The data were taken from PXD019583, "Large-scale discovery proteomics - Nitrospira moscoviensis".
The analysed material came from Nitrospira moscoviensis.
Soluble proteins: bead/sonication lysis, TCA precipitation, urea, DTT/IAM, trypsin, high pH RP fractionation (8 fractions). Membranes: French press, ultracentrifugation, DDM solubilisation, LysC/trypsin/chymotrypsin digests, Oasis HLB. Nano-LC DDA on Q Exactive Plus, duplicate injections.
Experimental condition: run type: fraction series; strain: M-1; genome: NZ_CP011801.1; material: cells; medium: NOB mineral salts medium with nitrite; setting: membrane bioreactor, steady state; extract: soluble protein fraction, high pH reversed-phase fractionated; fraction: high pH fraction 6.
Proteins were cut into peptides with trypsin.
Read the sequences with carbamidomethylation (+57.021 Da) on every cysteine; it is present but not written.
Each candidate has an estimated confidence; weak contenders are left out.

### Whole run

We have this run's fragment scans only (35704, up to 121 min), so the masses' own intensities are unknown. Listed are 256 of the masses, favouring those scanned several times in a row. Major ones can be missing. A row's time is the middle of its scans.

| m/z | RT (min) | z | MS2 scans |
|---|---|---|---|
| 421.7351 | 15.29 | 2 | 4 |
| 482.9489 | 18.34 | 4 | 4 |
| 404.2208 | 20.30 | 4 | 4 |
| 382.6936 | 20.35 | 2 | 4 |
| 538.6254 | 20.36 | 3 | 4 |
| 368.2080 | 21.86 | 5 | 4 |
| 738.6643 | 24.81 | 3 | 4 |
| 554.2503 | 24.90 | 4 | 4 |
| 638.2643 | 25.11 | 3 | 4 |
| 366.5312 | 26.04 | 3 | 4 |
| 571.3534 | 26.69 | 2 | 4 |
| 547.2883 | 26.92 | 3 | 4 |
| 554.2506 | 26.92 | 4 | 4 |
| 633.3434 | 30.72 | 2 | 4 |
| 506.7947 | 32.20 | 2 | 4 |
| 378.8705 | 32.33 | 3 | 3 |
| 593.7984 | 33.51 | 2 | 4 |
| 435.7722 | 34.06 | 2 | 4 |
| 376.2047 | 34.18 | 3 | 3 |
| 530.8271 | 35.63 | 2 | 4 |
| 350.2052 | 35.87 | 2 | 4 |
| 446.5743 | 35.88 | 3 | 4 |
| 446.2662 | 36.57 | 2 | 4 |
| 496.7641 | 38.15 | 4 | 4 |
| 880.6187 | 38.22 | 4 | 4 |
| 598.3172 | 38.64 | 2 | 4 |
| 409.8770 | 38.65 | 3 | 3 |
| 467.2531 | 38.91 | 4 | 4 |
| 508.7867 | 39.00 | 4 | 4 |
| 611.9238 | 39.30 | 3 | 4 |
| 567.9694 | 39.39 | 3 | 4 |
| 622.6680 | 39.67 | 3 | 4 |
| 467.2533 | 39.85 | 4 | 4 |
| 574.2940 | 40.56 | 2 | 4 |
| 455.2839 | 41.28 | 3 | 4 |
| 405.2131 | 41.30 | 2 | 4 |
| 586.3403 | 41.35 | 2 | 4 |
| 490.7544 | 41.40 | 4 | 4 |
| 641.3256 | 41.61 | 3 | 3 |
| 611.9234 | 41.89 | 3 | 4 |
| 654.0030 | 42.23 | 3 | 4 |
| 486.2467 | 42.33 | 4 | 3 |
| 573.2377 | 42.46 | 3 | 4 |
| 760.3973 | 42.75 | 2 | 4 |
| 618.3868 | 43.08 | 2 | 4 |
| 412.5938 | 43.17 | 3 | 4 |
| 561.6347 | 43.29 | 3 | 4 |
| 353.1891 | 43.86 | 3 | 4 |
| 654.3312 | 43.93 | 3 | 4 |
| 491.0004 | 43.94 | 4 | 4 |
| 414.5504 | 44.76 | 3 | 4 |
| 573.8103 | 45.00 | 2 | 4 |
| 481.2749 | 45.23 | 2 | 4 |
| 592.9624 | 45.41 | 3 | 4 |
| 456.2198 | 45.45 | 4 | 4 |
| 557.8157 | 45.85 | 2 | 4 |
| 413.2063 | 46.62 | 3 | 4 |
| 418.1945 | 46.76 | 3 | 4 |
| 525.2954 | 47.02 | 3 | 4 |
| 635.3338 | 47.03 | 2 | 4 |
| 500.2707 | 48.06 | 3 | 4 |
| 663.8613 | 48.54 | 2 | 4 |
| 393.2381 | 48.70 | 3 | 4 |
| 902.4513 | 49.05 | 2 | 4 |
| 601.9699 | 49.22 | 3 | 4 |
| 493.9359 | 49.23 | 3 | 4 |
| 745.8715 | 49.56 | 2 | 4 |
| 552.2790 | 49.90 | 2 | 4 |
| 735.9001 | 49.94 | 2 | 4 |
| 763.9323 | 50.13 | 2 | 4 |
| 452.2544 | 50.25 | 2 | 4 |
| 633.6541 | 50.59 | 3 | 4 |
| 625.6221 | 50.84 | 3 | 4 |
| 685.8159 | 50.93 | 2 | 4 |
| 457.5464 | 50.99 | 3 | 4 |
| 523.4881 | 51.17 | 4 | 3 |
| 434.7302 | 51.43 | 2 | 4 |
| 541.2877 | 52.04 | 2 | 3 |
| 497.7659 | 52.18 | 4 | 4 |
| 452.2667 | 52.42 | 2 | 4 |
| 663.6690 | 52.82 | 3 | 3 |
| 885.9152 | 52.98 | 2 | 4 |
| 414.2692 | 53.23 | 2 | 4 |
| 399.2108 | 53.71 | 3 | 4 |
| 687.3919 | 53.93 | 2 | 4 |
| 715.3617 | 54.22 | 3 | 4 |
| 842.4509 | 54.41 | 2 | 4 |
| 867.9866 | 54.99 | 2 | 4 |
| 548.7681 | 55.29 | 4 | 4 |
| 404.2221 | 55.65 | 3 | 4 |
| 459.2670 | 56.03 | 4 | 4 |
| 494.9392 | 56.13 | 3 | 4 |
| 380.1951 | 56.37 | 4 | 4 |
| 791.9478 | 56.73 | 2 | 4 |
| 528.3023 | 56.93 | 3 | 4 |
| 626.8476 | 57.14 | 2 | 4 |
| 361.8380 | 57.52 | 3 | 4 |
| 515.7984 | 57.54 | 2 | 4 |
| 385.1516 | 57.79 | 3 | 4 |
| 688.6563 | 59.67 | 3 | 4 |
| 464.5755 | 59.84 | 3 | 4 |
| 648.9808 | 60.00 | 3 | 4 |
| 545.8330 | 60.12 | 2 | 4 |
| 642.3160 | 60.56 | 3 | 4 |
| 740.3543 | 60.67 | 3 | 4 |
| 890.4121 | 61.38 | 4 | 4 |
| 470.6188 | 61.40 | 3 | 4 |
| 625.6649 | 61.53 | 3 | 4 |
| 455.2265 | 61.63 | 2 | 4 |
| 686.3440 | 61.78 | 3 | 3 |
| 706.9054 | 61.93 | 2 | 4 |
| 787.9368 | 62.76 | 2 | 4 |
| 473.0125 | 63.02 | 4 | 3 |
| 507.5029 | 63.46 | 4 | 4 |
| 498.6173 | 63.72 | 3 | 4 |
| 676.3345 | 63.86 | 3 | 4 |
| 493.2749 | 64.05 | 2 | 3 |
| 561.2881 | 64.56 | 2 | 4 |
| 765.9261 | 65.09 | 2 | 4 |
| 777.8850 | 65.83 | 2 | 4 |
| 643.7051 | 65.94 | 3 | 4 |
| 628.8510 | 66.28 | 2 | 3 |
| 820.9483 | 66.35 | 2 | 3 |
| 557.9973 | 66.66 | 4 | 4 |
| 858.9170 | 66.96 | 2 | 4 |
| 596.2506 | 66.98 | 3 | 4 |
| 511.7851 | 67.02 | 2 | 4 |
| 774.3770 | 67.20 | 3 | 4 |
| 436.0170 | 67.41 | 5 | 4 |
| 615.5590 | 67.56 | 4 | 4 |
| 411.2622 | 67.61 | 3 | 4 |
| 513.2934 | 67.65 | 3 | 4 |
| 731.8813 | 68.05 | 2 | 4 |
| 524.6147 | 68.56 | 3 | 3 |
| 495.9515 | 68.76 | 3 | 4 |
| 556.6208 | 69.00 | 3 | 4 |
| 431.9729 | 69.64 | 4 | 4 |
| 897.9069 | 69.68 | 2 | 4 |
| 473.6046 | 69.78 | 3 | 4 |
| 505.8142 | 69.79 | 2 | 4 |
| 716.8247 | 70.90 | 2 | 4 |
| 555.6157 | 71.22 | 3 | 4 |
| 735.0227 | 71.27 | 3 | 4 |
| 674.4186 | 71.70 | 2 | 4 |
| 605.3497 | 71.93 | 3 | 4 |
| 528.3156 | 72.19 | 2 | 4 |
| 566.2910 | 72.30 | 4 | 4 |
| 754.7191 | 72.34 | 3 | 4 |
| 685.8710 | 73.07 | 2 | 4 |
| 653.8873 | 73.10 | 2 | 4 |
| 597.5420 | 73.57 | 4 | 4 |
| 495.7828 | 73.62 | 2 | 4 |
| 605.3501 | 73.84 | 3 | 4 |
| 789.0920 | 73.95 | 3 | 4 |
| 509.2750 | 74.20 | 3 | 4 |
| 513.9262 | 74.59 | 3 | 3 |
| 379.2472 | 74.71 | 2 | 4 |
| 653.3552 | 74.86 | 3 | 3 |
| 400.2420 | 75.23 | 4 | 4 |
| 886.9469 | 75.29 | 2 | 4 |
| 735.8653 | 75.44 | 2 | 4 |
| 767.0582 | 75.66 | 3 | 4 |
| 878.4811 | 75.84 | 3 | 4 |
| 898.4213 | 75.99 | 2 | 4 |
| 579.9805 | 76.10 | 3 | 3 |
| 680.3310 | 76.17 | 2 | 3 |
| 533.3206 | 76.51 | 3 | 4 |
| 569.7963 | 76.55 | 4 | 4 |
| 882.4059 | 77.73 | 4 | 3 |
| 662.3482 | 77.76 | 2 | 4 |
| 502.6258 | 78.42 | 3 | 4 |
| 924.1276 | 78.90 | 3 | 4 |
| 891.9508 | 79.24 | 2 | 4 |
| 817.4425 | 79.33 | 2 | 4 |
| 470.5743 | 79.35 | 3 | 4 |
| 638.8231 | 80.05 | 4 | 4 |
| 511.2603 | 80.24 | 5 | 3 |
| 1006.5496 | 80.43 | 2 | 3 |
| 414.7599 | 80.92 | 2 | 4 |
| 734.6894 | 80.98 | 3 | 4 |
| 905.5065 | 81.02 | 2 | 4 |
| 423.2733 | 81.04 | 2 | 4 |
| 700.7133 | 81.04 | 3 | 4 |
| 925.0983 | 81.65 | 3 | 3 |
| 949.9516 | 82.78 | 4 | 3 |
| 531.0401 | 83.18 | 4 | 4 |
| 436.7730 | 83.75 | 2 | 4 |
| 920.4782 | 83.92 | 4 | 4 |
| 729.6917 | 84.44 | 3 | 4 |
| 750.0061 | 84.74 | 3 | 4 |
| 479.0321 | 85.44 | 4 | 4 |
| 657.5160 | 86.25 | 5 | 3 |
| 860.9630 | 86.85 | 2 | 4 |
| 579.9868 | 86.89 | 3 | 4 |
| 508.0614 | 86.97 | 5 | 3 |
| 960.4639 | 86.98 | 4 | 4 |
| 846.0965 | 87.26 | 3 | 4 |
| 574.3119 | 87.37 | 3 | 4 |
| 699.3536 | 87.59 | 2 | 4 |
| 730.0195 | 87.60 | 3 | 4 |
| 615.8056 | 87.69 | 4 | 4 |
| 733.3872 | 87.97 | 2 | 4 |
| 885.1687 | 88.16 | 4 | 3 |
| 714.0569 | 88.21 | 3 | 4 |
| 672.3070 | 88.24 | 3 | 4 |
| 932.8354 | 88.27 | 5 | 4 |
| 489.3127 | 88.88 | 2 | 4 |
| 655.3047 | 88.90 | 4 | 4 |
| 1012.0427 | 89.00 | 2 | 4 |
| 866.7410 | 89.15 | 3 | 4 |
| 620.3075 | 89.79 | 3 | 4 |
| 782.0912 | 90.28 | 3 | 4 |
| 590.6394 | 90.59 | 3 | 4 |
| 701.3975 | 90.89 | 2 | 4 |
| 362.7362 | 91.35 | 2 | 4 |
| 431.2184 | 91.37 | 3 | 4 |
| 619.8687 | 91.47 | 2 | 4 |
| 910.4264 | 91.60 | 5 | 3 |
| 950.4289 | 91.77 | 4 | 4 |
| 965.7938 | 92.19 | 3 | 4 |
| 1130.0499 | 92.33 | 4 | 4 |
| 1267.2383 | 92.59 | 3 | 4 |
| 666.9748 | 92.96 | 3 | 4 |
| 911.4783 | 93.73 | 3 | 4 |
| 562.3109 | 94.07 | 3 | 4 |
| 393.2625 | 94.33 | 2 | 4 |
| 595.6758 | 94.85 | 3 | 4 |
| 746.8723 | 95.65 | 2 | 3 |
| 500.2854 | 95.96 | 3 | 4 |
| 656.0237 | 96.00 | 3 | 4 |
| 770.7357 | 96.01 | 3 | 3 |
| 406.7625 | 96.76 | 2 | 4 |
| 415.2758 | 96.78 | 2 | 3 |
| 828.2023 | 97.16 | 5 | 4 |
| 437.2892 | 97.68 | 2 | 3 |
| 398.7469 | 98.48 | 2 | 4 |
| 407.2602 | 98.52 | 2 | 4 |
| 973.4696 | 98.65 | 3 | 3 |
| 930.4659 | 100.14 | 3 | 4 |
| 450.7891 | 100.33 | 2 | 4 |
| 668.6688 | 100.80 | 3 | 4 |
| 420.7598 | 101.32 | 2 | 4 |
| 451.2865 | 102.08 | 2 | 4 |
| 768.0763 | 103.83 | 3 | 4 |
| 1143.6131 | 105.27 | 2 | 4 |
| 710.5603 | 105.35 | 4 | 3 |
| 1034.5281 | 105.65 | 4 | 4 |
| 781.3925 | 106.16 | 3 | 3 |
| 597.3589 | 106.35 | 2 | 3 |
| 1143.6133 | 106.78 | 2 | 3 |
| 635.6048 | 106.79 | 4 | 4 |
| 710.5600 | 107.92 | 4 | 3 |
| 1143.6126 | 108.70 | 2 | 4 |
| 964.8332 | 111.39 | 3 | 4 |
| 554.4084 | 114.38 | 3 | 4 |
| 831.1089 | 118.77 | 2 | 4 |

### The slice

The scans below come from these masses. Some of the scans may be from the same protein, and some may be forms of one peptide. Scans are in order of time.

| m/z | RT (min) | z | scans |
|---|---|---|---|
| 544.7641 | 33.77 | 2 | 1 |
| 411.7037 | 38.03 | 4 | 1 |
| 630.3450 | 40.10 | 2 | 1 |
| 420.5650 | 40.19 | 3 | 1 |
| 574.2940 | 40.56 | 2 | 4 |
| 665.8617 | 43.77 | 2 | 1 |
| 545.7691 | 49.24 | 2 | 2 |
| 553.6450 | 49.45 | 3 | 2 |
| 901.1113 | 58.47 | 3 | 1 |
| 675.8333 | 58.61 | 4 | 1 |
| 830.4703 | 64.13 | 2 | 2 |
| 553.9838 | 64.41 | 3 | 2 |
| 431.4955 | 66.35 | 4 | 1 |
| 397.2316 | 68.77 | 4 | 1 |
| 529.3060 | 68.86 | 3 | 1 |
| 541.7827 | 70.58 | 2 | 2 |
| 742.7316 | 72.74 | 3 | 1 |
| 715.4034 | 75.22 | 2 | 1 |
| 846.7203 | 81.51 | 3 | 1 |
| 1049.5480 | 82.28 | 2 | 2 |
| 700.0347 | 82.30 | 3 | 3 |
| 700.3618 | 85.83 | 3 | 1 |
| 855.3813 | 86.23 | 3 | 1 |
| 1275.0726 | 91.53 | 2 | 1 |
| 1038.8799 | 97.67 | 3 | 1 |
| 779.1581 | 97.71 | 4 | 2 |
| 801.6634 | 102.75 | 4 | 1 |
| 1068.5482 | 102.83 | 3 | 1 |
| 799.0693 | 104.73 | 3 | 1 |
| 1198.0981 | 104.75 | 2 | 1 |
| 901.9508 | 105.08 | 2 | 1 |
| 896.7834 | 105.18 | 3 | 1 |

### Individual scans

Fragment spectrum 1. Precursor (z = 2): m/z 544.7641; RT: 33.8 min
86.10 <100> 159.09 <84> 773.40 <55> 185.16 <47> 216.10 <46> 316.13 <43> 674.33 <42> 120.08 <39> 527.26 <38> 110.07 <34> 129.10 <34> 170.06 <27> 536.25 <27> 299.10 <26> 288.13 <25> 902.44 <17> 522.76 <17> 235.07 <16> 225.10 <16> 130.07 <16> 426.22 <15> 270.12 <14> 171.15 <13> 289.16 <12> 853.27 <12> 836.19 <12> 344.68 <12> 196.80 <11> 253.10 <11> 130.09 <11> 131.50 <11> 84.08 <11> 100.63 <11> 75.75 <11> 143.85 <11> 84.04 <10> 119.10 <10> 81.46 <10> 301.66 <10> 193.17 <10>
Sequences that fit: {"WEVFTHGGR": 0.99}
From: Imidazole glycerol phosphate synthase subunit HisF (hisF, A0A0K2G8I8)
Explained peaks: imm(E-H2O) 84.04 | imm(H) 110.07 | imm(F) 120.08 | imm(W) 159.09 | a2 288.13 | y3 289.16 | b2 316.13 | y4 426.22 | y5 527.26 | precursor-NH3++ 536.25 | y6 674.33 | y7 773.40 | y8 902.44

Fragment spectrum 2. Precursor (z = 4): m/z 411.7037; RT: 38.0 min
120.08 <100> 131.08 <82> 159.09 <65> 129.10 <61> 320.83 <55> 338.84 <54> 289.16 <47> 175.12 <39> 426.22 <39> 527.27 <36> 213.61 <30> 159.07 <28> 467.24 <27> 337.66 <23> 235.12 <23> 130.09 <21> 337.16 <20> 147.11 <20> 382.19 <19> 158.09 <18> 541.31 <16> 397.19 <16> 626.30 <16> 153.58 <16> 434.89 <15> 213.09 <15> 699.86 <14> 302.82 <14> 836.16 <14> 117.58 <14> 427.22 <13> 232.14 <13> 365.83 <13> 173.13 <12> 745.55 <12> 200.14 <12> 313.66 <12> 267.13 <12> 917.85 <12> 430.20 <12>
Relative to scan 1, this peptide measures about 555.27 Da heavier. The peaks in common include scan 1's y3, y4 and y5.
Sequences that fit: {"SASPGRWEVFTHGGR": 0.99}
From: Imidazole glycerol phosphate synthase subunit HisF (hisF, A0A0K2G8I8)
Explained peaks: imm(F) 120.08 | a2 131.08 | y1-NH3 158.09 | b2 159.07 | imm(W) 159.09 | y1 175.12 | y4++ 213.61 | y2 232.14 | y3 289.16 | y4 426.22 | y5 527.27 | internal-PGRWE 626.30 | y12++ 699.86

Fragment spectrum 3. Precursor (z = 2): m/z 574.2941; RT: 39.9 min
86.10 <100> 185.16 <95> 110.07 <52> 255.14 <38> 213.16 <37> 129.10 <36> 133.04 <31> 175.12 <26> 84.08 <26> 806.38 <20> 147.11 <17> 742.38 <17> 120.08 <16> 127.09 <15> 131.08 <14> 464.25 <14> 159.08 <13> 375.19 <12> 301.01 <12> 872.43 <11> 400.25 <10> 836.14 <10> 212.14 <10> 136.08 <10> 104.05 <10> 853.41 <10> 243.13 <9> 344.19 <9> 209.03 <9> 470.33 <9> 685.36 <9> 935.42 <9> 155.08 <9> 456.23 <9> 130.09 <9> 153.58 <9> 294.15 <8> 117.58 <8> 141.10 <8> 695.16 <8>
Sequences that fit: {"VLEGPGMGLM(ox)K": 0.99}
From: ATP-citrate lyase, beta subunit (aclB, A0A0K2G827)
Explained peaks: imm(K-NH3) 84.08 | imm(L/I) 86.10 | imm(M) 104.05 | internal-GP-CO 127.09 | y1-H2O 129.10 | y1-NH3 130.09 | y1 147.11 | internal-GP 155.08 | a2 185.16 | b2 213.16 | internal-LE 243.13 | y2 294.15 | y7++ 375.19 | y4-CH4SO 400.25 | y4 464.25 | y7-CH4SO 685.36 | y8-CH4SO 742.38 | y8 806.38 | y9 935.42

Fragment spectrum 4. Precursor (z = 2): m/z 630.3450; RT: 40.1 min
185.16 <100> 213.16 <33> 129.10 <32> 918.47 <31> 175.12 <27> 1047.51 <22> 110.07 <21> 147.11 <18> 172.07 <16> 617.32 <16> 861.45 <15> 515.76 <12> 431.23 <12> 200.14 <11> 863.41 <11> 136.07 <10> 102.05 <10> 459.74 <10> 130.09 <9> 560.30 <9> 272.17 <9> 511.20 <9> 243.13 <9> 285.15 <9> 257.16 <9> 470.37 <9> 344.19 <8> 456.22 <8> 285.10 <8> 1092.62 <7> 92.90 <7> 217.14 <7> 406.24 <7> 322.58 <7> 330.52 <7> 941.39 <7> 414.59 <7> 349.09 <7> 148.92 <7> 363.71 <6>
Compared with scan 3, this peptide measures about 112.10 Da heavier. Shared peaks include scan 3's b2 and y1. Shifted by that mass, divided by the ion's charge: scan 3's y2 to 406.24 (y3 here), y7++ to 431.23 (y8++ here), y8 to 918.47 (y9 here), y9 to 1047.51 (y10 here).
Sequences that fit: {"VLEGPGMGLMKK": 0.90}
From: ATP-citrate lyase, beta subunit (aclB, A0A0K2G827)
Explained peaks: imm(E) 102.05 | y1-H2O 129.10 | y1-NH3 130.09 | y1 147.11 | a2 185.16 | b2 213.16 | internal-LE 243.13 | y3 406.24 | y8++ 431.23 | internal-PGMGL 456.22 | y9++ 459.74 | y10-NH3++ 515.76 | y8 861.45 | y9 918.47 | y10 1047.51

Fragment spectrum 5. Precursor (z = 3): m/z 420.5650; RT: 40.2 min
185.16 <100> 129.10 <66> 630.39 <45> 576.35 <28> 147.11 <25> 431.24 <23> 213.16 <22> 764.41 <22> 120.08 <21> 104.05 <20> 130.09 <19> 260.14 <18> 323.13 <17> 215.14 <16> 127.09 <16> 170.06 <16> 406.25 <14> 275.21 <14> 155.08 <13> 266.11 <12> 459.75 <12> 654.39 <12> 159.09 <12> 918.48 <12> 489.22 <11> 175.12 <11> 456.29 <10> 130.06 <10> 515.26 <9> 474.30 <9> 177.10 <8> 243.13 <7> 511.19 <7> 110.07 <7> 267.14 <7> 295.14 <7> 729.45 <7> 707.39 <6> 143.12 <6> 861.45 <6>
The same neutral mass as scan 4, in a different charge state and at about the same time. Recurring here: scan 4's b2, y1, y3, y8, y8++, y9 and y9++.
Sequences that fit: {"VLEGPGMGLMKK": 0.99}
From: ATP-citrate lyase, beta subunit (aclB, A0A0K2G827)
Explained peaks: imm(M) 104.05 | internal-GP-CO 127.09 | y1-H2O 129.10 | y1-NH3 130.09 | y1 147.11 | internal-GP 155.08 | a2 185.16 | b2 213.16 | internal-LE-CO 215.14 | internal-LE 243.13 | internal-MK 260.14 | y2 275.21 | y3 406.25 | y8++ 431.24 | y9++ 459.75 | y10-H2O++ 515.26 | y5 576.35 | y6 707.39 | y7 764.41 | y8 861.45 | y9 918.48

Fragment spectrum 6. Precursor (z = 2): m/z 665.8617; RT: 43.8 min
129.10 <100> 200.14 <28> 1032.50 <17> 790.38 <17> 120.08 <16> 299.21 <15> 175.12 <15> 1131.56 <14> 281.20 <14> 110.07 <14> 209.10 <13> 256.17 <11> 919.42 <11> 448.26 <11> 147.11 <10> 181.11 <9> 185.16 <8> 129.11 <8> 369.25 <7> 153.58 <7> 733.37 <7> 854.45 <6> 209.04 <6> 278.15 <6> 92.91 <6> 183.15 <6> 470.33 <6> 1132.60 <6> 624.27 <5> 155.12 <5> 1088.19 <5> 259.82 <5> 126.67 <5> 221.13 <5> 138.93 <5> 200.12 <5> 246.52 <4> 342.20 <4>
Sequences that fit: {"AKVLEGPGMGLMK": 0.99}
From: ATP-citrate lyase, beta subunit (aclB, A0A0K2G827)
Explained peaks: y1-H2O 129.10 | y1 147.11 | b2 200.14 | y2 278.15 | b3-H2O 281.20 | b3 299.21 | y4 448.26 | y7 733.37 | y8 790.38

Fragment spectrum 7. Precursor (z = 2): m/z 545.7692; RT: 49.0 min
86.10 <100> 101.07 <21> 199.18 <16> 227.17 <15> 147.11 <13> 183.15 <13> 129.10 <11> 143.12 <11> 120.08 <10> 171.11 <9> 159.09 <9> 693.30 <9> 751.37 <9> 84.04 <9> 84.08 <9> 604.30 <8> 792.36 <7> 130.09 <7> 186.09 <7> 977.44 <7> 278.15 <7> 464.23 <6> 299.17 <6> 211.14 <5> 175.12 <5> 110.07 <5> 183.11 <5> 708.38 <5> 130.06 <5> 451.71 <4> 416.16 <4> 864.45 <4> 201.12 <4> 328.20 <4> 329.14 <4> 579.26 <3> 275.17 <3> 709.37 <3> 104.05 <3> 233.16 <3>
Sequences that fit: {"LGQVNDWMK": 0.99}
From: ATP-citrate lyase, beta subunit (aclB, A0A0K2G827)
Explained peaks: imm(Q-NH3) 84.04 | imm(K-NH3) 84.08 | imm(L/I) 86.10 | imm(Q) 101.07 | imm(M) 104.05 | y1-H2O 129.10 | y1-NH3 130.09 | a2 143.12 | y1 147.11 | imm(W) 159.09 | b2 171.11 | internal-GQ 186.09 | y2 278.15 | b3 299.17 | internal-VND 329.14 | internal-NDW 416.16 | y7-H2O++ 451.71 | y3 464.23 | y4 579.26 | y5 693.30 | y6 792.36 | y8 977.44

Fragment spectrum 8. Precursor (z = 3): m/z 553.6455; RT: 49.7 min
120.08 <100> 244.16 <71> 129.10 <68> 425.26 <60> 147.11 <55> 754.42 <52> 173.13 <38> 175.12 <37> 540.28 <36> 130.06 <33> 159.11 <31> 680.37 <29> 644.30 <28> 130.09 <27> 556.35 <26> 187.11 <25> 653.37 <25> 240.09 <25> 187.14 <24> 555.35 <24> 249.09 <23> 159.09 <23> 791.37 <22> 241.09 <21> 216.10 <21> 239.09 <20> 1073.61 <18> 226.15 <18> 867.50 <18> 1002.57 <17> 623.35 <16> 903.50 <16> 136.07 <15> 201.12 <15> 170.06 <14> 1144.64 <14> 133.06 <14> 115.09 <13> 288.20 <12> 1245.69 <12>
Sequences that fit: {"VSINTAAVQRPEFVK": 0.99}
From: Imidazole glycerol phosphate synthase subunit HisF (hisF, A0A0K2G8I8)
Explained peaks: imm(F) 120.08 | y1-H2O 129.10 | y1-NH3 130.09 | y1 147.11 | a2 159.11 | b2 187.11 | y11++ 623.35 | y12++ 680.37 | y7 903.50 | y8 1002.57 | y9 1073.61 | y10 1144.64 | y11 1245.69

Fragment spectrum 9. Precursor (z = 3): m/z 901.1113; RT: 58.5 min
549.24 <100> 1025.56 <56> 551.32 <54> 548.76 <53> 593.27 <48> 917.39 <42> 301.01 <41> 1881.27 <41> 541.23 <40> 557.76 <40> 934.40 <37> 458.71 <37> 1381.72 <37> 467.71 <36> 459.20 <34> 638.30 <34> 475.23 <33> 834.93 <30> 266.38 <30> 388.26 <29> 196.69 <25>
Sequences that fit: {"QHQTHTSNPTAVGTGGTPFMVYLQK picked at isotope +1": 0.60}
From: Indoleamine 2,3-dioxygenase (NITMOv2_0702, A0A0K2G855), if the peptide is right
Explained peaks: y3 388.26 | b8-H2O++ 458.71 | b8-NH3++ 459.20 | b8++ 467.71 | y4 551.32 | b10-H2O++ 557.76 | b11-H2O++ 593.27 | internal-PFMVY 638.30 | b8-NH3 917.39 | b8 934.40 | y8 1025.56

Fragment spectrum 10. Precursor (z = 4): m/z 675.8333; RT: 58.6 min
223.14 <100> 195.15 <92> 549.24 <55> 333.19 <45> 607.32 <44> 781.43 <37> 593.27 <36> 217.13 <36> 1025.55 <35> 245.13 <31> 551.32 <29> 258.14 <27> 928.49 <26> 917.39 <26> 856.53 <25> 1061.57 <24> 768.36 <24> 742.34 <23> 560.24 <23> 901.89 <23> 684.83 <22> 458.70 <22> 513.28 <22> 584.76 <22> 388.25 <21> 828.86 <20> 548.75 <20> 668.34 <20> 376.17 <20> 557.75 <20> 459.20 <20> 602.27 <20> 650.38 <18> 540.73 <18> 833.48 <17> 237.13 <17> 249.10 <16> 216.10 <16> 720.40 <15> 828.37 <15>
Sequences that fit: {"QHQTHTSNPTAVGTGGTPFMVYLQK": 0.90}
From: Indoleamine 2,3-dioxygenase (NITMOv2_0702, A0A0K2G855)
Explained peaks: internal-GTG 216.10 | b2-NH3 249.10 | y2-NH3 258.14 | b3-H2O 376.17 | y3 388.25 | b8-H2O++ 458.70 | b8-NH3++ 459.20 | y8++ 513.28 | y4 551.32 | b10-H2O++ 557.75 | b11-H2O++ 593.27 | b11++ 602.27 | y5 650.38 | y6 781.43 | b8-NH3 917.39 | y7 928.49 | y8 1025.55

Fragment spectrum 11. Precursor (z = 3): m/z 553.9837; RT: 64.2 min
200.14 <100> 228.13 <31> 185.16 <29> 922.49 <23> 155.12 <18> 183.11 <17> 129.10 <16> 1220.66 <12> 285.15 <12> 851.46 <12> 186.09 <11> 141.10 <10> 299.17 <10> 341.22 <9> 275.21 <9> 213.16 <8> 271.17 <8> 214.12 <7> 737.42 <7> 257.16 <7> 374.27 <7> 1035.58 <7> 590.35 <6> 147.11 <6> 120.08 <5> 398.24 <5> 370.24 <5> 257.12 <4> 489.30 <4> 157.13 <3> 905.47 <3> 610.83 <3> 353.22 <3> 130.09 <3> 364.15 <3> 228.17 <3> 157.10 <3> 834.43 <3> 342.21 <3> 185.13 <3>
Sequences that fit: {"NIIVGGAIANFTDVKK": 0.99}
From: ATP-citrate lyase, beta subunit (aclB, A0A0K2G827)
Explained peaks: imm(F) 120.08 | y1-H2O 129.10 | y1-NH3 130.09 | y1 147.11 | internal-VG 157.10 | internal-AI-CO 157.13 | internal-AI 185.13 | internal-IV-CO 185.16 | internal-AN 186.09 | a2 200.14 | internal-IV 213.16 | internal-VGG 214.12 | b2 228.13 | y2 275.21 | internal-VGGA 285.15 | internal-IAN 299.17 | b3 341.22 | internal-FTD 364.15 | y3 374.27 | y4 489.30 | y5 590.35 | y12++ 610.83 | y6 737.42 | y7-NH3 834.43 | y7 851.46 | y8-NH3 905.47 | y8 922.49 | y9 1035.58 | y12 1220.66

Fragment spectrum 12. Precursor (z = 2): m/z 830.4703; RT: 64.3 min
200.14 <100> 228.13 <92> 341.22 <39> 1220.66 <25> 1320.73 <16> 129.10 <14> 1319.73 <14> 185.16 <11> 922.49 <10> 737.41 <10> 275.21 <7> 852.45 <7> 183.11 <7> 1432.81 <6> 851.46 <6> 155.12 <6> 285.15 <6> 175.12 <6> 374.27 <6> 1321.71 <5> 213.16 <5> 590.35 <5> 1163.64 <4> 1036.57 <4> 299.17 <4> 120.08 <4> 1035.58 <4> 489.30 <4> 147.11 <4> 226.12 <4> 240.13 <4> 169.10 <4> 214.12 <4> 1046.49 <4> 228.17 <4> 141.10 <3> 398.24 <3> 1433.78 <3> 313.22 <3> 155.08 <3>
Same neutral mass as scan 11, in a different charge state and at about the same time. Recurring here: that scan's y3, y4, y5, y6, y7, y8, y9 and y12.
Sequences that fit: {"NIIVGGAIANFTDVKK": 0.99}
From: ATP-citrate lyase, beta subunit (aclB, A0A0K2G827)
Explained peaks: imm(F) 120.08 | y1-H2O 129.10 | y1 147.11 | internal-IV-CO 185.16 | a2 200.14 | internal-IV 213.16 | internal-VGG 214.12 | b2 228.13 | internal-VK 228.17 | y2 275.21 | internal-VGGA 285.15 | internal-IAN 299.17 | a3 313.22 | b3 341.22 | y3 374.27 | y4 489.30 | y5 590.35 | y6 737.41 | y7 851.46 | y8 922.49 | y9 1035.58 | y9 13C 1036.57 | y11 1163.64 | y12 1220.66 | y13 1319.73 | y13 13C 1320.73 | y14 1432.81

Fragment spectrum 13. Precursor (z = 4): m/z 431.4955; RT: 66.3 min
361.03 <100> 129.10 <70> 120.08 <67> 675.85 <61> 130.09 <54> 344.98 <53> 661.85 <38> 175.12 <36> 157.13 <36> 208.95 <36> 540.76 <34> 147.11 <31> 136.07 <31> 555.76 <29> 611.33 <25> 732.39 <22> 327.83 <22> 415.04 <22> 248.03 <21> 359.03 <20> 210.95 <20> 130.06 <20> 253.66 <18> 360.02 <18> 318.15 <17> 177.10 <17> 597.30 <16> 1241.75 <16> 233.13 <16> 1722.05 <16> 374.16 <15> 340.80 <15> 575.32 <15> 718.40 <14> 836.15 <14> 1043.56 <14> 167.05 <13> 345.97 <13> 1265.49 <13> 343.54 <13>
Sequences that fit: {"HRVIAEMIRDELLK": 0.90}
From: Novel STAND NTPase 5 domain-containing protein (NITMOv2_0746, A0A0K2G995)
Explained peaks: y1-H2O 129.10 | y1-NH3 130.09 | y1 147.11 | b4++ 253.66 | b10++ 611.33 | b11++ 675.85 | b12++ 732.39

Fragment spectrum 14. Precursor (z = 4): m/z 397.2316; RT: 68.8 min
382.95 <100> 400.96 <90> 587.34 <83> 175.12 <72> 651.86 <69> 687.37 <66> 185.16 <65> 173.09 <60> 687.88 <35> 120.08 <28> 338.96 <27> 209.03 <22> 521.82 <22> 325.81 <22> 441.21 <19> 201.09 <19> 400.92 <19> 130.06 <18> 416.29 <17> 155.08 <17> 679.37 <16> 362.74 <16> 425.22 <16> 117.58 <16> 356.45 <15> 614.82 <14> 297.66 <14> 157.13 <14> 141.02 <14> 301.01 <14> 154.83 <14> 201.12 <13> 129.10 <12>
Sequences that fit: {"VIAEMIRDELLKR": 0.99}
From: Novel STAND NTPase 5 domain-containing protein (NITMOv2_0746, A0A0K2G995)
Explained peaks: y1 175.12 | a2 185.16 | y3 416.29 | y8++ 521.82 | y9++ 587.34 | y10++ 651.86 | y11++ 687.37

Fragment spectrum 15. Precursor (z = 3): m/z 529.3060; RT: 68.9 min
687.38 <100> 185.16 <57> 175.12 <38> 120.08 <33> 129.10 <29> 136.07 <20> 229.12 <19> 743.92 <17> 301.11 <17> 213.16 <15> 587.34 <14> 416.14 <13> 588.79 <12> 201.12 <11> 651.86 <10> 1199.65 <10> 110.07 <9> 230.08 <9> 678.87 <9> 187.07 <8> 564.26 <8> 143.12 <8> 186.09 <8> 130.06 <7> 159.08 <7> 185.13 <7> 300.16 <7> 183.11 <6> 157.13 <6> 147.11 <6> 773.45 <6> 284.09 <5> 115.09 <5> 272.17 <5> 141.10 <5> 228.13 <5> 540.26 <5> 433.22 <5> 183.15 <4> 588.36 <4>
Same neutral mass as scan 14, at another charge and at about the same time. Shared peaks include scan 14's y1, y9++, y10++ and y11++.
Sequences that fit: {"VIAEMIRDELLKR": 0.99}
From: Novel STAND NTPase 5 domain-containing protein (NITMOv2_0746, A0A0K2G995)
Explained peaks: internal-IA-CO 157.13 | y1 175.12 | internal-IA 185.13 | a2 185.16 | b2 213.16 | y9++ 587.34 | y10++ 651.86 | y11-NH3++ 678.87 | y11++ 687.38 | y12++ 743.92 | y6 773.45

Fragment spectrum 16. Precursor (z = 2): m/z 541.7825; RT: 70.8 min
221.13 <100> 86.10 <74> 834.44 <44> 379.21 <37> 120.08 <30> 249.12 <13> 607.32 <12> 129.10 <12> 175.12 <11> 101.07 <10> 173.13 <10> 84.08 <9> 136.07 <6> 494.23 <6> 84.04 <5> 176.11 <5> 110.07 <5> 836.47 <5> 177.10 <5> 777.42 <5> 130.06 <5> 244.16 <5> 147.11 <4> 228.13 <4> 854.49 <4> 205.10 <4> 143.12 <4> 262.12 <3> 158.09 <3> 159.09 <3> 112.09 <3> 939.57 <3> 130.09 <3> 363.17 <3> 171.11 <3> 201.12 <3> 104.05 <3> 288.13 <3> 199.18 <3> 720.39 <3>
Sequences that fit: {"TFGGIIN(deam)GFR": 0.99}
From: ATP-citrate lyase, beta subunit (aclB, A0A0K2G827)
Explained peaks: imm(L/I) 86.10 | imm(R-NH3) 112.09 | imm(F) 120.08 | internal-GI-CO 143.12 | y1-NH3 158.09 | internal-GI 171.11 | y1 175.12 | internal-FG-CO 177.10 | internal-FG 205.10 | a2 221.13 | internal-GGI 228.13 | b2 249.12 | internal-FGG 262.12 | b3-H2O 288.13 | b4 363.17 | y3 379.21 | y4 494.23 | y5 607.32 | y6 720.39 | y7 777.42 | y8 834.44

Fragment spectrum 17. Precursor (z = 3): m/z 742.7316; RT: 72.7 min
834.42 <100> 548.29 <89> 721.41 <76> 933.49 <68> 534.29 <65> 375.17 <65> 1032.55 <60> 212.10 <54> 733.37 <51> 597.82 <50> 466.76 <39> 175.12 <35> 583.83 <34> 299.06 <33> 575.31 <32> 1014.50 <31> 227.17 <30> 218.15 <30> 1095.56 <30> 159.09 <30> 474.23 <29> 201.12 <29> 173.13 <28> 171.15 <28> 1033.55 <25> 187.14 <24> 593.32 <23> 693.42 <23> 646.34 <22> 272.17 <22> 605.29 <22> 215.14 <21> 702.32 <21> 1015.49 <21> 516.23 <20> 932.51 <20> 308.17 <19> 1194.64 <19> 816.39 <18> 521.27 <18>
Sequences that fit: {"KWGIHVPNYVVVTSADELAK": 0.99}
From: ATP-citrate lyase, beta subunit (aclB, A0A0K2G827)
Explained peaks: imm(W) 159.09 | y2-NH3 201.12 | internal-PN 212.10 | y2 218.15 | internal-GIH 308.17 | internal-PNY 375.17 | b8++ 466.76 | internal-VPNY 474.23 | b9++ 548.29 | y5 575.31 | b10++ 597.82 | y6 646.34 | a6 693.42 | b6 721.41 | y7 733.37 | y8 834.42 | b8 932.51 | y9 933.49 | y10 1032.55 | b9 1095.56 | b10 1194.64

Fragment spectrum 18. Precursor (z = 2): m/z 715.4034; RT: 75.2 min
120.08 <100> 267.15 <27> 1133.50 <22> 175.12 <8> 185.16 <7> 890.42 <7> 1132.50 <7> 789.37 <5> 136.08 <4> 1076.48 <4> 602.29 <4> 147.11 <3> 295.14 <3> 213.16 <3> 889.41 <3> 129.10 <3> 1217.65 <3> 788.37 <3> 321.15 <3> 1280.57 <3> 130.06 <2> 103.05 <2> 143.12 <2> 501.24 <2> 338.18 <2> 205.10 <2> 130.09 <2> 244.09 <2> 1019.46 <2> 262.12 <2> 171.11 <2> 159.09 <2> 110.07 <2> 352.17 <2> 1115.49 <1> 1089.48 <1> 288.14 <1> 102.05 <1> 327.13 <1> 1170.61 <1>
Sequences that fit: {"VIAEMIRDELLK": 0.90}
From: Novel STAND NTPase 5 domain-containing protein (NITMOv2_0746, A0A0K2G995)
Explained peaks: imm(E) 102.05 | y1-H2O 129.10 | y1-NH3 130.09 | y1 147.11 | a2 185.16 | b2 213.16 | b10 1170.61 | y10 1217.65
Apparently also in the isolation window: FFGGETWTYYR [z=2] - y1 175.12 | b2 295.14 | y2 338.18 | b3 352.17 | y3 501.24 | y4 602.29 | y9 1132.50

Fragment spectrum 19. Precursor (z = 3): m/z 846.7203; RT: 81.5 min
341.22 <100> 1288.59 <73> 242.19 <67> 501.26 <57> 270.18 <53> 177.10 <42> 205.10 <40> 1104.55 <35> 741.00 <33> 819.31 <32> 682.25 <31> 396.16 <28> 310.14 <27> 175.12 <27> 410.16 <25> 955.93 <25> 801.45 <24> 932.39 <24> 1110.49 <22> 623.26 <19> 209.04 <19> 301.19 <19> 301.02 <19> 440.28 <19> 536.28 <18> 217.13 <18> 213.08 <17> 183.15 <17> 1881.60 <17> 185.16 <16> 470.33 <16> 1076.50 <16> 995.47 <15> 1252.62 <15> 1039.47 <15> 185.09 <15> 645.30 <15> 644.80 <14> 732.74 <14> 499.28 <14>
Sequences that fit: {"GFLPPDPCDHLPDCDTLNQLGR picked at isotope +1": 0.90}
From: Indoleamine 2,3-dioxygenase (NITMOv2_0702, A0A0K2G855)
Explained peaks: y1 175.12 | a2 177.10 | b2 205.10 | internal-PPD 310.14 | y11++ 644.80 | y11++ 13C 645.30 | internal-PPDPCD 682.25 | y7 801.45 | y16++ 955.93 | y9 1076.50 | y19++ 1110.49 | y11 1288.59

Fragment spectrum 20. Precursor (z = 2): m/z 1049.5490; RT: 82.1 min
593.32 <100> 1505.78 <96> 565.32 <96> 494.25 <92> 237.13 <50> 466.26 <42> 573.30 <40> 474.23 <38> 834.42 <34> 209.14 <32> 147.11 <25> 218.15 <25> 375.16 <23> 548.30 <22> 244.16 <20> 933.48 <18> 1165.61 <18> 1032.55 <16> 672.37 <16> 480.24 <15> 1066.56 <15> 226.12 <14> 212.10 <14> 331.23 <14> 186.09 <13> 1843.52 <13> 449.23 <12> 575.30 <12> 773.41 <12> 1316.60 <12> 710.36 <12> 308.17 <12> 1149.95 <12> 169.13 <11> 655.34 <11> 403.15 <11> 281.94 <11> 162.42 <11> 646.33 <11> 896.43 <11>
Against scan 17, the neutral mass is about 128.09 Da lighter. Shared peaks include that scan's y2, y5, y6, y8, y9 and y10. Moved by the same mass: scan 17's b6 to 593.32 (b5 here), b10 to 1066.56 (b9 here).
Sequences that fit: {"WGIHVPNYVVVTSADELAK": 0.99}
From: ATP-citrate lyase, beta subunit (aclB, A0A0K2G827)
Explained peaks: y1 147.11 | internal-HV-CO 209.14 | internal-PN 212.10 | y2 218.15 | internal-HV 237.13 | internal-GIH 308.17 | y3 331.23 | internal-SADE 403.15 | a4 466.26 | internal-VPNY 474.23 | b4 494.25 | a5 565.32 | internal-PNYVV 573.30 | y5 575.30 | b5 593.32 | y6 646.33 | b6-H2O 672.37 | y8 834.42 | y9 933.48 | y10 1032.55 | b9 1066.56 | b10 1165.61 | y14 1505.78

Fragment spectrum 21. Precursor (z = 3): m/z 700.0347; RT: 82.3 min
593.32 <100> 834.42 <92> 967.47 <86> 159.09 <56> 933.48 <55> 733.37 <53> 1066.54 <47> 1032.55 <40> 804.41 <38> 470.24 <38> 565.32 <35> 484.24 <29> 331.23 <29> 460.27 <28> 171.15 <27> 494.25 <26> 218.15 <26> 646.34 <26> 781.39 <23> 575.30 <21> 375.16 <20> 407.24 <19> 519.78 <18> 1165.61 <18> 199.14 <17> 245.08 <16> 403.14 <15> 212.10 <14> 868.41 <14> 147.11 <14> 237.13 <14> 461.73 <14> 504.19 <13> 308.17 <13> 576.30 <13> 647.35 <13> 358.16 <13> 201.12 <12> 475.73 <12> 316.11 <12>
The same neutral mass as scan 20, at another charge and at about the same time. Shared peaks include that scan's y1, y2, y3, y5, y6, y8, y9 and y10.
Sequences that fit: {"WGIHVPNYVVVTSADELAK": 0.99}
From: ATP-citrate lyase, beta subunit (aclB, A0A0K2G827)
Explained peaks: y1 147.11 | imm(W) 159.09 | internal-VV-CO 171.15 | internal-VV 199.14 | y2-NH3 201.12 | internal-PN 212.10 | y2 218.15 | internal-HV 237.13 | internal-DE 245.08 | internal-GIH 308.17 | internal-ADE 316.11 | y3 331.23 | internal-DEL 358.16 | internal-SADE 403.14 | internal-GIHV 407.24 | y4 460.27 | b8-NH3++ 475.73 | b8++ 484.24 | b4 494.25 | a5 565.32 | y5 575.30 | b5 593.32 | y6 646.34 | y7 733.37 | b7 804.41 | y8 834.42 | y9 933.48 | b8 967.47 | y10 1032.55 | b9 1066.54 | b10 1165.61

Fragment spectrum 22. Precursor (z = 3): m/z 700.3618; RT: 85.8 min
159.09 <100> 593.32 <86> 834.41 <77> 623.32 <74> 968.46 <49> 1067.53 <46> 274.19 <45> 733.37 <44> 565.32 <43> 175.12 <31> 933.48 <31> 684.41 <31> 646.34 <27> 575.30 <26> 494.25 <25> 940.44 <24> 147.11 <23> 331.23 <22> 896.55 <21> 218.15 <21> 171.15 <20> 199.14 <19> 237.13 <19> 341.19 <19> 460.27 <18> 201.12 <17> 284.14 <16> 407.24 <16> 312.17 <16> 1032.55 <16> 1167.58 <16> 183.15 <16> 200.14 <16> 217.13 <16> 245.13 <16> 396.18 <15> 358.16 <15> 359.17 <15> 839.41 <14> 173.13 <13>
Against scan 20, this peptide measures about 0.98 Da heavier. The peaks in common include scan 20's y1, y2, y3, y5, y6, y8, y9 and y10. Moved by the same mass: scan 20's b9 to 1067.53.
Sequences that fit: {"WGIHVPN(deam)YVVVTSADELAK": 0.95}
From: ATP-citrate lyase, beta subunit (aclB, A0A0K2G827)
Explained peaks: y1 147.11 | imm(W) 159.09 | internal-VV-CO 171.15 | internal-VV 199.14 | y2-H2O 200.14 | y2-NH3 201.12 | y2 218.15 | internal-HV 237.13 | y3 331.23 | internal-DEL 358.16 | internal-GIHV 407.24 | y4 460.27 | b4 494.25 | a5 565.32 | y5 575.30 | b5 593.32 | y6 646.34 | y7 733.37 | y8 834.41 | y9 933.48 | b8 968.46 | y10 1032.55 | b9 1067.53

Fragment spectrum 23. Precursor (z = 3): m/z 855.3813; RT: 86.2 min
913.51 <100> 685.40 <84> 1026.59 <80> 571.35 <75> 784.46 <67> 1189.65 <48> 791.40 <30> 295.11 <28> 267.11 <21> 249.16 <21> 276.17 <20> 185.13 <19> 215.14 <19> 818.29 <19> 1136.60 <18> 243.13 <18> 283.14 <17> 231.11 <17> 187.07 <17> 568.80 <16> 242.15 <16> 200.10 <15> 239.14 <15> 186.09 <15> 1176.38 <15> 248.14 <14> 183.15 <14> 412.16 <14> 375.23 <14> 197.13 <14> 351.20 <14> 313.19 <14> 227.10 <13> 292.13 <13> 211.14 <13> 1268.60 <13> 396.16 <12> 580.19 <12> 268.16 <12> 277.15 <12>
Sequences that fit: {"M(ox)FTCFDNEDAQYLEVNPVVTR": 0.99}
From: ATP-citrate lyase, beta subunit (aclB, A0A0K2G827)
Explained peaks: internal-DA 187.07 | internal-PV 197.13 | internal-AQ 200.10 | internal-LE-CO 215.14 | b2-CH4SO 231.11 | internal-LE 243.13 | internal-YL-CO 249.16 | a2 267.11 | y2 276.17 | internal-YL 277.15 | internal-QY 292.13 | b2 295.11 | y3 375.23 | b3 396.16 | y5 571.35 | y6 685.40 | y7 784.46 | b6 818.29 | y8 913.51 | y9 1026.59 | b9 1176.38 | y10 1189.65

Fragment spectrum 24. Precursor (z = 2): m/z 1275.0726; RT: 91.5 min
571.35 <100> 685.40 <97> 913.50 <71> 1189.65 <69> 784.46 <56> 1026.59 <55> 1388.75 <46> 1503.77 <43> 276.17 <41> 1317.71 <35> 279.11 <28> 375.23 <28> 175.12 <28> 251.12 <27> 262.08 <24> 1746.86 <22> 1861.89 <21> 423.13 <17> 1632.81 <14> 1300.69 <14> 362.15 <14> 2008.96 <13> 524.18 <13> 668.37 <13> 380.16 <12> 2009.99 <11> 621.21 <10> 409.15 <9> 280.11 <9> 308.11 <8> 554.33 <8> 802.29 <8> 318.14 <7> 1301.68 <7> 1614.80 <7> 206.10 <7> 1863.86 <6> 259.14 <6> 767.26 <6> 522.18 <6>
Sequences that fit: {"MFTCFDNEDAQYLEVNPVVTR picked at isotope +1": 0.99}
From: ATP-citrate lyase, beta subunit (aclB, A0A0K2G827)
Explained peaks: y1 175.12 | a2 251.12 | y2-NH3 259.14 | internal-TC 262.08 | y2 276.17 | b2 279.11 | internal-CF-CO 280.11 | internal-CF 308.11 | b3-H2O 362.15 | y3 375.23 | b3 380.16 | internal-FTC 409.15 | internal-CFD 423.13 | b4-H2O 522.18 | internal-TCFD 524.18 | y5-NH3 554.33 | y5 571.35 | y6-NH3 668.37 | y6 685.40 | y7 784.46 | b6 802.29 | y8 913.50 | y9 1026.59 | y10 1189.65 | y11-NH3 1300.69 | y11 1317.71 | y12 1388.75 | y13 1503.77 | y14-H2O 1614.80 | y14 1632.81 | y15 1746.86 | y16 1861.89 | y17 2008.96

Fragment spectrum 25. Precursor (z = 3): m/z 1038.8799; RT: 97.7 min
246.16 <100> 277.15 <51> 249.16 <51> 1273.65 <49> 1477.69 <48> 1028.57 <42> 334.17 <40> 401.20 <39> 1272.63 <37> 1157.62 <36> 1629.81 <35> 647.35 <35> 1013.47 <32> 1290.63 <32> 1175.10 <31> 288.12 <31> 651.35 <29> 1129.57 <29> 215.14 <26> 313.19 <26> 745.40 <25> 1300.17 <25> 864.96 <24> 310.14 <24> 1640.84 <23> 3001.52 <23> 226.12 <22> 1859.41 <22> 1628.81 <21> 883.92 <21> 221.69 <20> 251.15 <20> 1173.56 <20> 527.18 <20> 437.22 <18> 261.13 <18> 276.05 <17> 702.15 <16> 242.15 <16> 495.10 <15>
Sequences that fit: {"TLDAIHLASALQLQDHLDEPSVLISADAR picked at isotope +2": 0.90}
From: PIN domain-containing protein (NITMOv2_3283, A0A0K2GFE7)
Explained peaks: b2 215.14 | y2 246.16 | internal-ALQ 313.19 | b4 401.20 | b6 651.35 | y10 1028.57 | y11 1157.62 | y22++ 1175.10 | y12 1272.63 | y24++ 1300.17

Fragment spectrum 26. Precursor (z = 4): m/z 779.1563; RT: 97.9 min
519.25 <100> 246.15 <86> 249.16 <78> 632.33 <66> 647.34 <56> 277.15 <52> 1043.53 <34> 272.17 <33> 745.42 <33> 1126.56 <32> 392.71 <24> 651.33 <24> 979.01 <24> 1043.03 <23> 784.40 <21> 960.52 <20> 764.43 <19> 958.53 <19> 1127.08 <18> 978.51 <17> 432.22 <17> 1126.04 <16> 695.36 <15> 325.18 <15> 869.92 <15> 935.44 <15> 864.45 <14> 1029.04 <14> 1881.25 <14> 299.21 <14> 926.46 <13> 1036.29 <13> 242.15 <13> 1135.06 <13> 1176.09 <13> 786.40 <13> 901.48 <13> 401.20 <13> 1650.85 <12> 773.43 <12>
Sequences that fit: {"TLDAIHLASALQLQDHLDEPSVLISADAR picked at isotope +1": 0.90}
From: PIN domain-containing protein (NITMOv2_3283, A0A0K2GFE7)
Explained peaks: internal-LQ 242.15 | y2 246.15 | b4 401.20 | y4 432.22 | y5 519.25 | y6 632.33 | y7 745.42 | b7 764.43 | b16++ 864.45 | b18++ 978.51 | b18++ 13C 979.01 | b19++ 1043.03 | b19++ 13C 1043.53 | b21-NH3++ 1126.56 | b22-NH3++ 1176.09

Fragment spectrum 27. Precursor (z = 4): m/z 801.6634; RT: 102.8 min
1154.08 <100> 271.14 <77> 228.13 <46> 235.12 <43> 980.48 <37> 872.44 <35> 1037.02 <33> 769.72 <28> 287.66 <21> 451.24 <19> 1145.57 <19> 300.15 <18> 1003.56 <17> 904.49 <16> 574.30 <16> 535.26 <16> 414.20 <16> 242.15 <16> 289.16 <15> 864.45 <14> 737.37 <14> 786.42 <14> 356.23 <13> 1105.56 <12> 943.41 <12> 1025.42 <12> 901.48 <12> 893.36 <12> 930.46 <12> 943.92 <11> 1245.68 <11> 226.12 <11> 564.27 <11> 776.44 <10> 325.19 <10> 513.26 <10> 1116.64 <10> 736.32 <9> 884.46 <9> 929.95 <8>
Sequences that fit: {"GVNIGEINVPHLTDGDIESLLDVLDRENR picked at isotope +1": 0.85}
From: Novel STAND NTPase 5 domain-containing protein (NITMOv2_0746, A0A0K2G995)
Explained peaks: internal-NI 228.13 | internal-PH 235.12 | b3 271.14 | y4++ 287.66 | y2 289.16 | internal-IGE 300.15 | internal-NIGE 414.20 | y7++ 451.24 | internal-PHLTD 564.27 | y4 574.30 | y19+++ 737.37 | y20+++ 769.72 | y13++ 786.42 | y15++ 872.44 | y7-NH3 884.46 | y7 901.48 | y16++ 929.95 | y16++ 13C 930.46 | y17++ 980.48 | y18++ 1037.02 | y19++ 1105.56 | y20-NH3++ 1145.57 | y20++ 1154.08

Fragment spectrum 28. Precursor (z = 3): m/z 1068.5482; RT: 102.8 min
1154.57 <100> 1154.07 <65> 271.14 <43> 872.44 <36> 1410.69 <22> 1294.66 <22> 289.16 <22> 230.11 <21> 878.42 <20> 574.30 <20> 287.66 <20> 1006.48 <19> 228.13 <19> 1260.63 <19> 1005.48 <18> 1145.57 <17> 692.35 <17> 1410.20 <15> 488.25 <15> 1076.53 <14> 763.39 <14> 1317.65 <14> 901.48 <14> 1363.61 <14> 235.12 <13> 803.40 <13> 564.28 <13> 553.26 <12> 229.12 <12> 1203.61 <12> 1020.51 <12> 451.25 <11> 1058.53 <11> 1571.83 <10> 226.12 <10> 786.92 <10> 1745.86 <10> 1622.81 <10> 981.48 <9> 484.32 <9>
Sequences that fit: {"GVNIGEINVPHLTDGDIESLLDVLDRENR picked at isotope +1": 0.90}
From: Novel STAND NTPase 5 domain-containing protein (NITMOv2_0746, A0A0K2G995)
Explained peaks: internal-NI 228.13 | internal-DI 229.12 | internal-PH 235.12 | b3 271.14 | y4++ 287.66 | y2 289.16 | y7++ 451.25 | b6-NH3 553.26 | y4 574.30 | y15++ 872.44 | y7 901.48 | y20-NH3++ 1145.57 | y20++ 1154.07 | y20++ 13C 1154.57 | y21++ 1203.61 | y22++ 1260.63 | y25++ 1410.20 | y13 1571.83

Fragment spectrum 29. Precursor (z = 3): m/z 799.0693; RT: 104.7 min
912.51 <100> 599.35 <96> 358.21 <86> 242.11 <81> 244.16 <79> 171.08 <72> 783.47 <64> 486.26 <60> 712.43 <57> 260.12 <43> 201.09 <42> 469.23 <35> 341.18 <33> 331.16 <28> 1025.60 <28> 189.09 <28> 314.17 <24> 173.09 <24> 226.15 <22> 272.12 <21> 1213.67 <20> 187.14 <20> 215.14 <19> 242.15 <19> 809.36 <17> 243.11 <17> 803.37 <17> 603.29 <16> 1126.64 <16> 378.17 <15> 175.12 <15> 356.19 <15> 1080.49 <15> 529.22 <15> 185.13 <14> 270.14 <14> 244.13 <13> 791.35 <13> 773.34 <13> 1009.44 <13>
Sequences that fit: {"STAATDYVAEATSTIEAIIQNPK picked at isotope +1": 0.99}
From: Novel STAND NTPase 5 domain-containing protein (NITMOv2_0746, A0A0K2G995)
Explained peaks: b2-H2O 171.08 | internal-TA 173.09 | internal-AI 185.13 | internal-TI-CO 187.14 | b2 189.09 | internal-AE 201.09 | internal-TI 215.14 | y2-H2O 226.15 | b3-H2O 242.11 | internal-IQ 242.15 | internal-QN 243.11 | internal-TAA 244.13 | y2 244.16 | b3 260.12 | internal-AEA 272.12 | internal-IEA 314.17 | b4 331.16 | y3-NH3 341.18 | internal-IQN 356.19 | y3 358.21 | internal-DYV 378.17 | y4-NH3 469.23 | y4 486.26 | b6-H2O 529.22 | y5 599.35 | y6 712.43 | y7 783.47 | b8-H2O 791.35 | b8 809.36 | y8 912.51 | b10 1009.44 | y9 1025.60 | b11 1080.49 | y10 1126.64 | y11 1213.67

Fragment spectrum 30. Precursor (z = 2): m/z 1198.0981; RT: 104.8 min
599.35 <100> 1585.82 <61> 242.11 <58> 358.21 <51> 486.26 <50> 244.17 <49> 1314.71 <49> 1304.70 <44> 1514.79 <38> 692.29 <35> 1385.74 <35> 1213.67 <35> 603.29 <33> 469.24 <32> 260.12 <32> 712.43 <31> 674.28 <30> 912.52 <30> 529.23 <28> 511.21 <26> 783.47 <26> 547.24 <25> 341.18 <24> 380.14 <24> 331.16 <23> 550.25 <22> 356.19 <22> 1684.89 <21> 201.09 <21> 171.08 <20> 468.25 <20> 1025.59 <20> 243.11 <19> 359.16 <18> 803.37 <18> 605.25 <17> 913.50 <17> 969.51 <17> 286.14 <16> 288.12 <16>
Sequences that fit: {"STAATDYVAEATSTIEAIIQNPK picked at isotope +1": 0.99}
From: Novel STAND NTPase 5 domain-containing protein (NITMOv2_0746, A0A0K2G995)
Explained peaks: b2-H2O 171.08 | internal-AE 201.09 | b3-H2O 242.11 | internal-QN 243.11 | y2 244.17 | b3 260.12 | internal-ATD 288.12 | b4 331.16 | y3-NH3 341.18 | internal-IQN 356.19 | y3 358.21 | internal-AATD 359.16 | internal-TDY 380.14 | y4-H2O 468.25 | y4-NH3 469.24 | y4 486.26 | b6-H2O 529.23 | b6 547.24 | y5 599.35 | b7-H2O 692.29 | y6 712.43 | y7 783.47 | y8 912.52 | y9 1025.59 | y11 1213.67 | y12 1314.71 | y13 1385.74 | y14 1514.79 | y15 1585.82 | y16 1684.89

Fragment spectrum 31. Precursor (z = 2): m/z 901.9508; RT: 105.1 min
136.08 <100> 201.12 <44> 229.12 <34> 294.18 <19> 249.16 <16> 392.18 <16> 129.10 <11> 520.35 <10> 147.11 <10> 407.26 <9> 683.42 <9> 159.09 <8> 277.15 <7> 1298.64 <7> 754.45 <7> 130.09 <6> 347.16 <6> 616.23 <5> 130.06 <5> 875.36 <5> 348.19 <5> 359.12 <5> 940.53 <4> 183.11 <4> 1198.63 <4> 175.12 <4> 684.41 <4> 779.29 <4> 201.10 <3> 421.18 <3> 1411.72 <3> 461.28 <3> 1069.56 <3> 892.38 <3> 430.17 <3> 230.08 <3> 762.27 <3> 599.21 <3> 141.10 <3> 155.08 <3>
Sequences that fit: {"DLYIDNEWAYLLFK": 0.99}
From: Novel STAND NTPase 5 domain-containing protein (NITMOv2_0746, A0A0K2G995)
Explained peaks: y1-H2O 129.10 | y1-NH3 130.09 | imm(Y) 136.08 | y1 147.11 | imm(W) 159.09 | a2 201.12 | b2 229.12 | internal-DN 230.08 | y2-NH3 277.15 | y2 294.18 | internal-AYL 348.19 | internal-DNE 359.12 | b3 392.18 | y3 407.26 | internal-WAY 421.18 | internal-NEW 430.17 | y4 520.35 | y6 754.45 | y7 940.53 | y8 1069.56 | y10 1298.64 | y11 1411.72

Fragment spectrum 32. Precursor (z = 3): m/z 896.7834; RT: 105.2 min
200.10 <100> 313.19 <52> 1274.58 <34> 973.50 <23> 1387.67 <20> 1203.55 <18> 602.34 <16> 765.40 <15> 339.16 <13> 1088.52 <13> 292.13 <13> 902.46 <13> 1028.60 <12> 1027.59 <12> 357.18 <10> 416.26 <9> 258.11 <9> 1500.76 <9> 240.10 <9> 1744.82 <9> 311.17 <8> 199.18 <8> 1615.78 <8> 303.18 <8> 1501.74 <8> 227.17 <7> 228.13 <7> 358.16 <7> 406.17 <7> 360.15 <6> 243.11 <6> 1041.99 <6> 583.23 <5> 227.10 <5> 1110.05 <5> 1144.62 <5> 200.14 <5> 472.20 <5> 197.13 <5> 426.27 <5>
Sequences that fit: {"AQLLYQNLEDLLADDAHYWLQR": 0.99}
From: Novel STAND NTPase 5 domain-containing protein (NITMOv2_0746, A0A0K2G995)
Explained peaks: internal-LL-CO 199.18 | b2 200.10 | internal-NL-CO 200.14 | internal-LL 227.17 | internal-NL 228.13 | internal-QN 243.11 | internal-YQ 292.13 | y2 303.18 | b3 313.19 | internal-NLE-H2O 339.16 | internal-NLE 357.18 | internal-LED 358.16 | internal-YQN 406.17 | y3 416.26 | b4 426.27 | internal-NLED 472.20 | y4 602.34 | y5 765.40 | y6 902.46 | y7 973.50 | y17-NH3++ 1041.99 | y8 1088.52 | y9 1203.55 | y10 1274.58 | y11 1387.67 | y12 1500.76 | y13 1615.78 | y14 1744.82

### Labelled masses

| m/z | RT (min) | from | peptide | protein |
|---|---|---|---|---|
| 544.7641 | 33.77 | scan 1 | WEVFTHGGR | hisF |
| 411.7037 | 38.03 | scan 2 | SASPGRWEVFTHGGR | hisF |
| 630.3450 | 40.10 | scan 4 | VLEGPGMGLMKK | aclB |
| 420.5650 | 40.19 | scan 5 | VLEGPGMGLMKK | aclB |
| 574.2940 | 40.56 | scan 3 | VLEGPGMGLM(ox)K | aclB |
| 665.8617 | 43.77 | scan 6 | AKVLEGPGMGLMK | aclB |
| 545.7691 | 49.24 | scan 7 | LGQVNDWMK | aclB |
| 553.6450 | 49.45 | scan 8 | VSINTAAVQRPEFVK | hisF |
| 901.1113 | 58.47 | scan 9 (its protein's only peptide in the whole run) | QHQTHTSNPTAVGTGGTPFMVYLQK picked at isotope +1 (uncertain) | Indoleamine 2,3-dioxygenase (A0A0K2G855), if the peptide is right (rests on one peptide) |
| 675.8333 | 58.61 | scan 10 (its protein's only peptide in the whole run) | QHQTHTSNPTAVGTGGTPFMVYLQK | Indoleamine 2,3-dioxygenase (A0A0K2G855) (rests on one peptide) |
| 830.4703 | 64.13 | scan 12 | NIIVGGAIANFTDVKK | aclB |
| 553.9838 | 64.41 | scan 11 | NIIVGGAIANFTDVKK | aclB |
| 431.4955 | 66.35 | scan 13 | HRVIAEMIRDELLK | Novel STAND NTPase 5 domain-containing protein (A0A0K2G995) |
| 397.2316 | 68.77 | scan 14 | VIAEMIRDELLKR | Novel STAND NTPase 5 domain-containing protein (A0A0K2G995) |
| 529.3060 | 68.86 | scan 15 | VIAEMIRDELLKR | Novel STAND NTPase 5 domain-containing protein (A0A0K2G995) |
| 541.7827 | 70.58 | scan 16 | TFGGIIN(deam)GFR | aclB |
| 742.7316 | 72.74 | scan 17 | KWGIHVPNYVVVTSADELAK | aclB |
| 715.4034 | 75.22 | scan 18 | VIAEMIRDELLK | Novel STAND NTPase 5 domain-containing protein (A0A0K2G995) |
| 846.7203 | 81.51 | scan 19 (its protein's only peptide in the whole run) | GFLPPDPCDHLPDCDTLNQLGR picked at isotope +1 | Indoleamine 2,3-dioxygenase (A0A0K2G855) (rests on one peptide) |
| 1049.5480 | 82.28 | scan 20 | WGIHVPNYVVVTSADELAK | aclB |
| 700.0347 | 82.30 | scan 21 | WGIHVPNYVVVTSADELAK | aclB |
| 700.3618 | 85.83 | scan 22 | WGIHVPN(deam)YVVVTSADELAK | aclB |
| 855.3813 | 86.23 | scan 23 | M(ox)FTCFDNEDAQYLEVNPVVTR | aclB |
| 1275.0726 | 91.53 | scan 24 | MFTCFDNEDAQYLEVNPVVTR picked at isotope +1 | aclB |
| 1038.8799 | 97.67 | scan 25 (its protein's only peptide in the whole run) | TLDAIHLASALQLQDHLDEPSVLISADAR picked at isotope +2 | PIN domain-containing protein (A0A0K2GFE7) (rests on one peptide) |
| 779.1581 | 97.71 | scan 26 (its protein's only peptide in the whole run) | TLDAIHLASALQLQDHLDEPSVLISADAR picked at isotope +1 | PIN domain-containing protein (A0A0K2GFE7) (rests on one peptide) |
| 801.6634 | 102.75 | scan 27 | GVNIGEINVPHLTDGDIESLLDVLDRENR picked at isotope +1 | Novel STAND NTPase 5 domain-containing protein (A0A0K2G995) |
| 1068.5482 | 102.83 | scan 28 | GVNIGEINVPHLTDGDIESLLDVLDRENR picked at isotope +1 | Novel STAND NTPase 5 domain-containing protein (A0A0K2G995) |
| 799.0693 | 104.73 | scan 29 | STAATDYVAEATSTIEAIIQNPK picked at isotope +1 | Novel STAND NTPase 5 domain-containing protein (A0A0K2G995) |
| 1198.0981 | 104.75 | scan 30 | STAATDYVAEATSTIEAIIQNPK picked at isotope +1 | Novel STAND NTPase 5 domain-containing protein (A0A0K2G995) |
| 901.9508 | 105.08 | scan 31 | DLYIDNEWAYLLFK | Novel STAND NTPase 5 domain-containing protein (A0A0K2G995) |
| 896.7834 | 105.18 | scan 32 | AQLLYQNLEDLLADDAHYWLQR | Novel STAND NTPase 5 domain-containing protein (A0A0K2G995) |

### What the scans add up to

- Scans 1, 2 and 8: 3 peptides of Imidazole glycerol phosphate synthase subunit HisF (hisF, A0A0K2G8I8). These scans cover residues 100-114 and 134-148 of its 260 residues.
- Scans 3, 4, 5, 6, 7, 11, 12, 16, 17, 20, 21, 22, 23 and 24: 9 peptides of ATP-citrate lyase, beta subunit (aclB, A0A0K2G827). These scans cover residues 2-43, 175-195 and 315-340 of its 398 residues.
- Scans 10 and 19: 2 peptides of Indoleamine 2,3-dioxygenase (NITMOv2_0702, A0A0K2G855). These scans cover residues 21-42 and 365-389 of its 402 residues. Scan 9 may belong here too.
- Scans 13, 14, 15, 18, 27, 28, 29, 30, 31 and 32: 7 peptides of Novel STAND NTPase 5 domain-containing protein (NITMOv2_0746, A0A0K2G995). These scans cover residues 471-499, 609-623, 673-694, 721-734 and 742-764 of its 836 residues.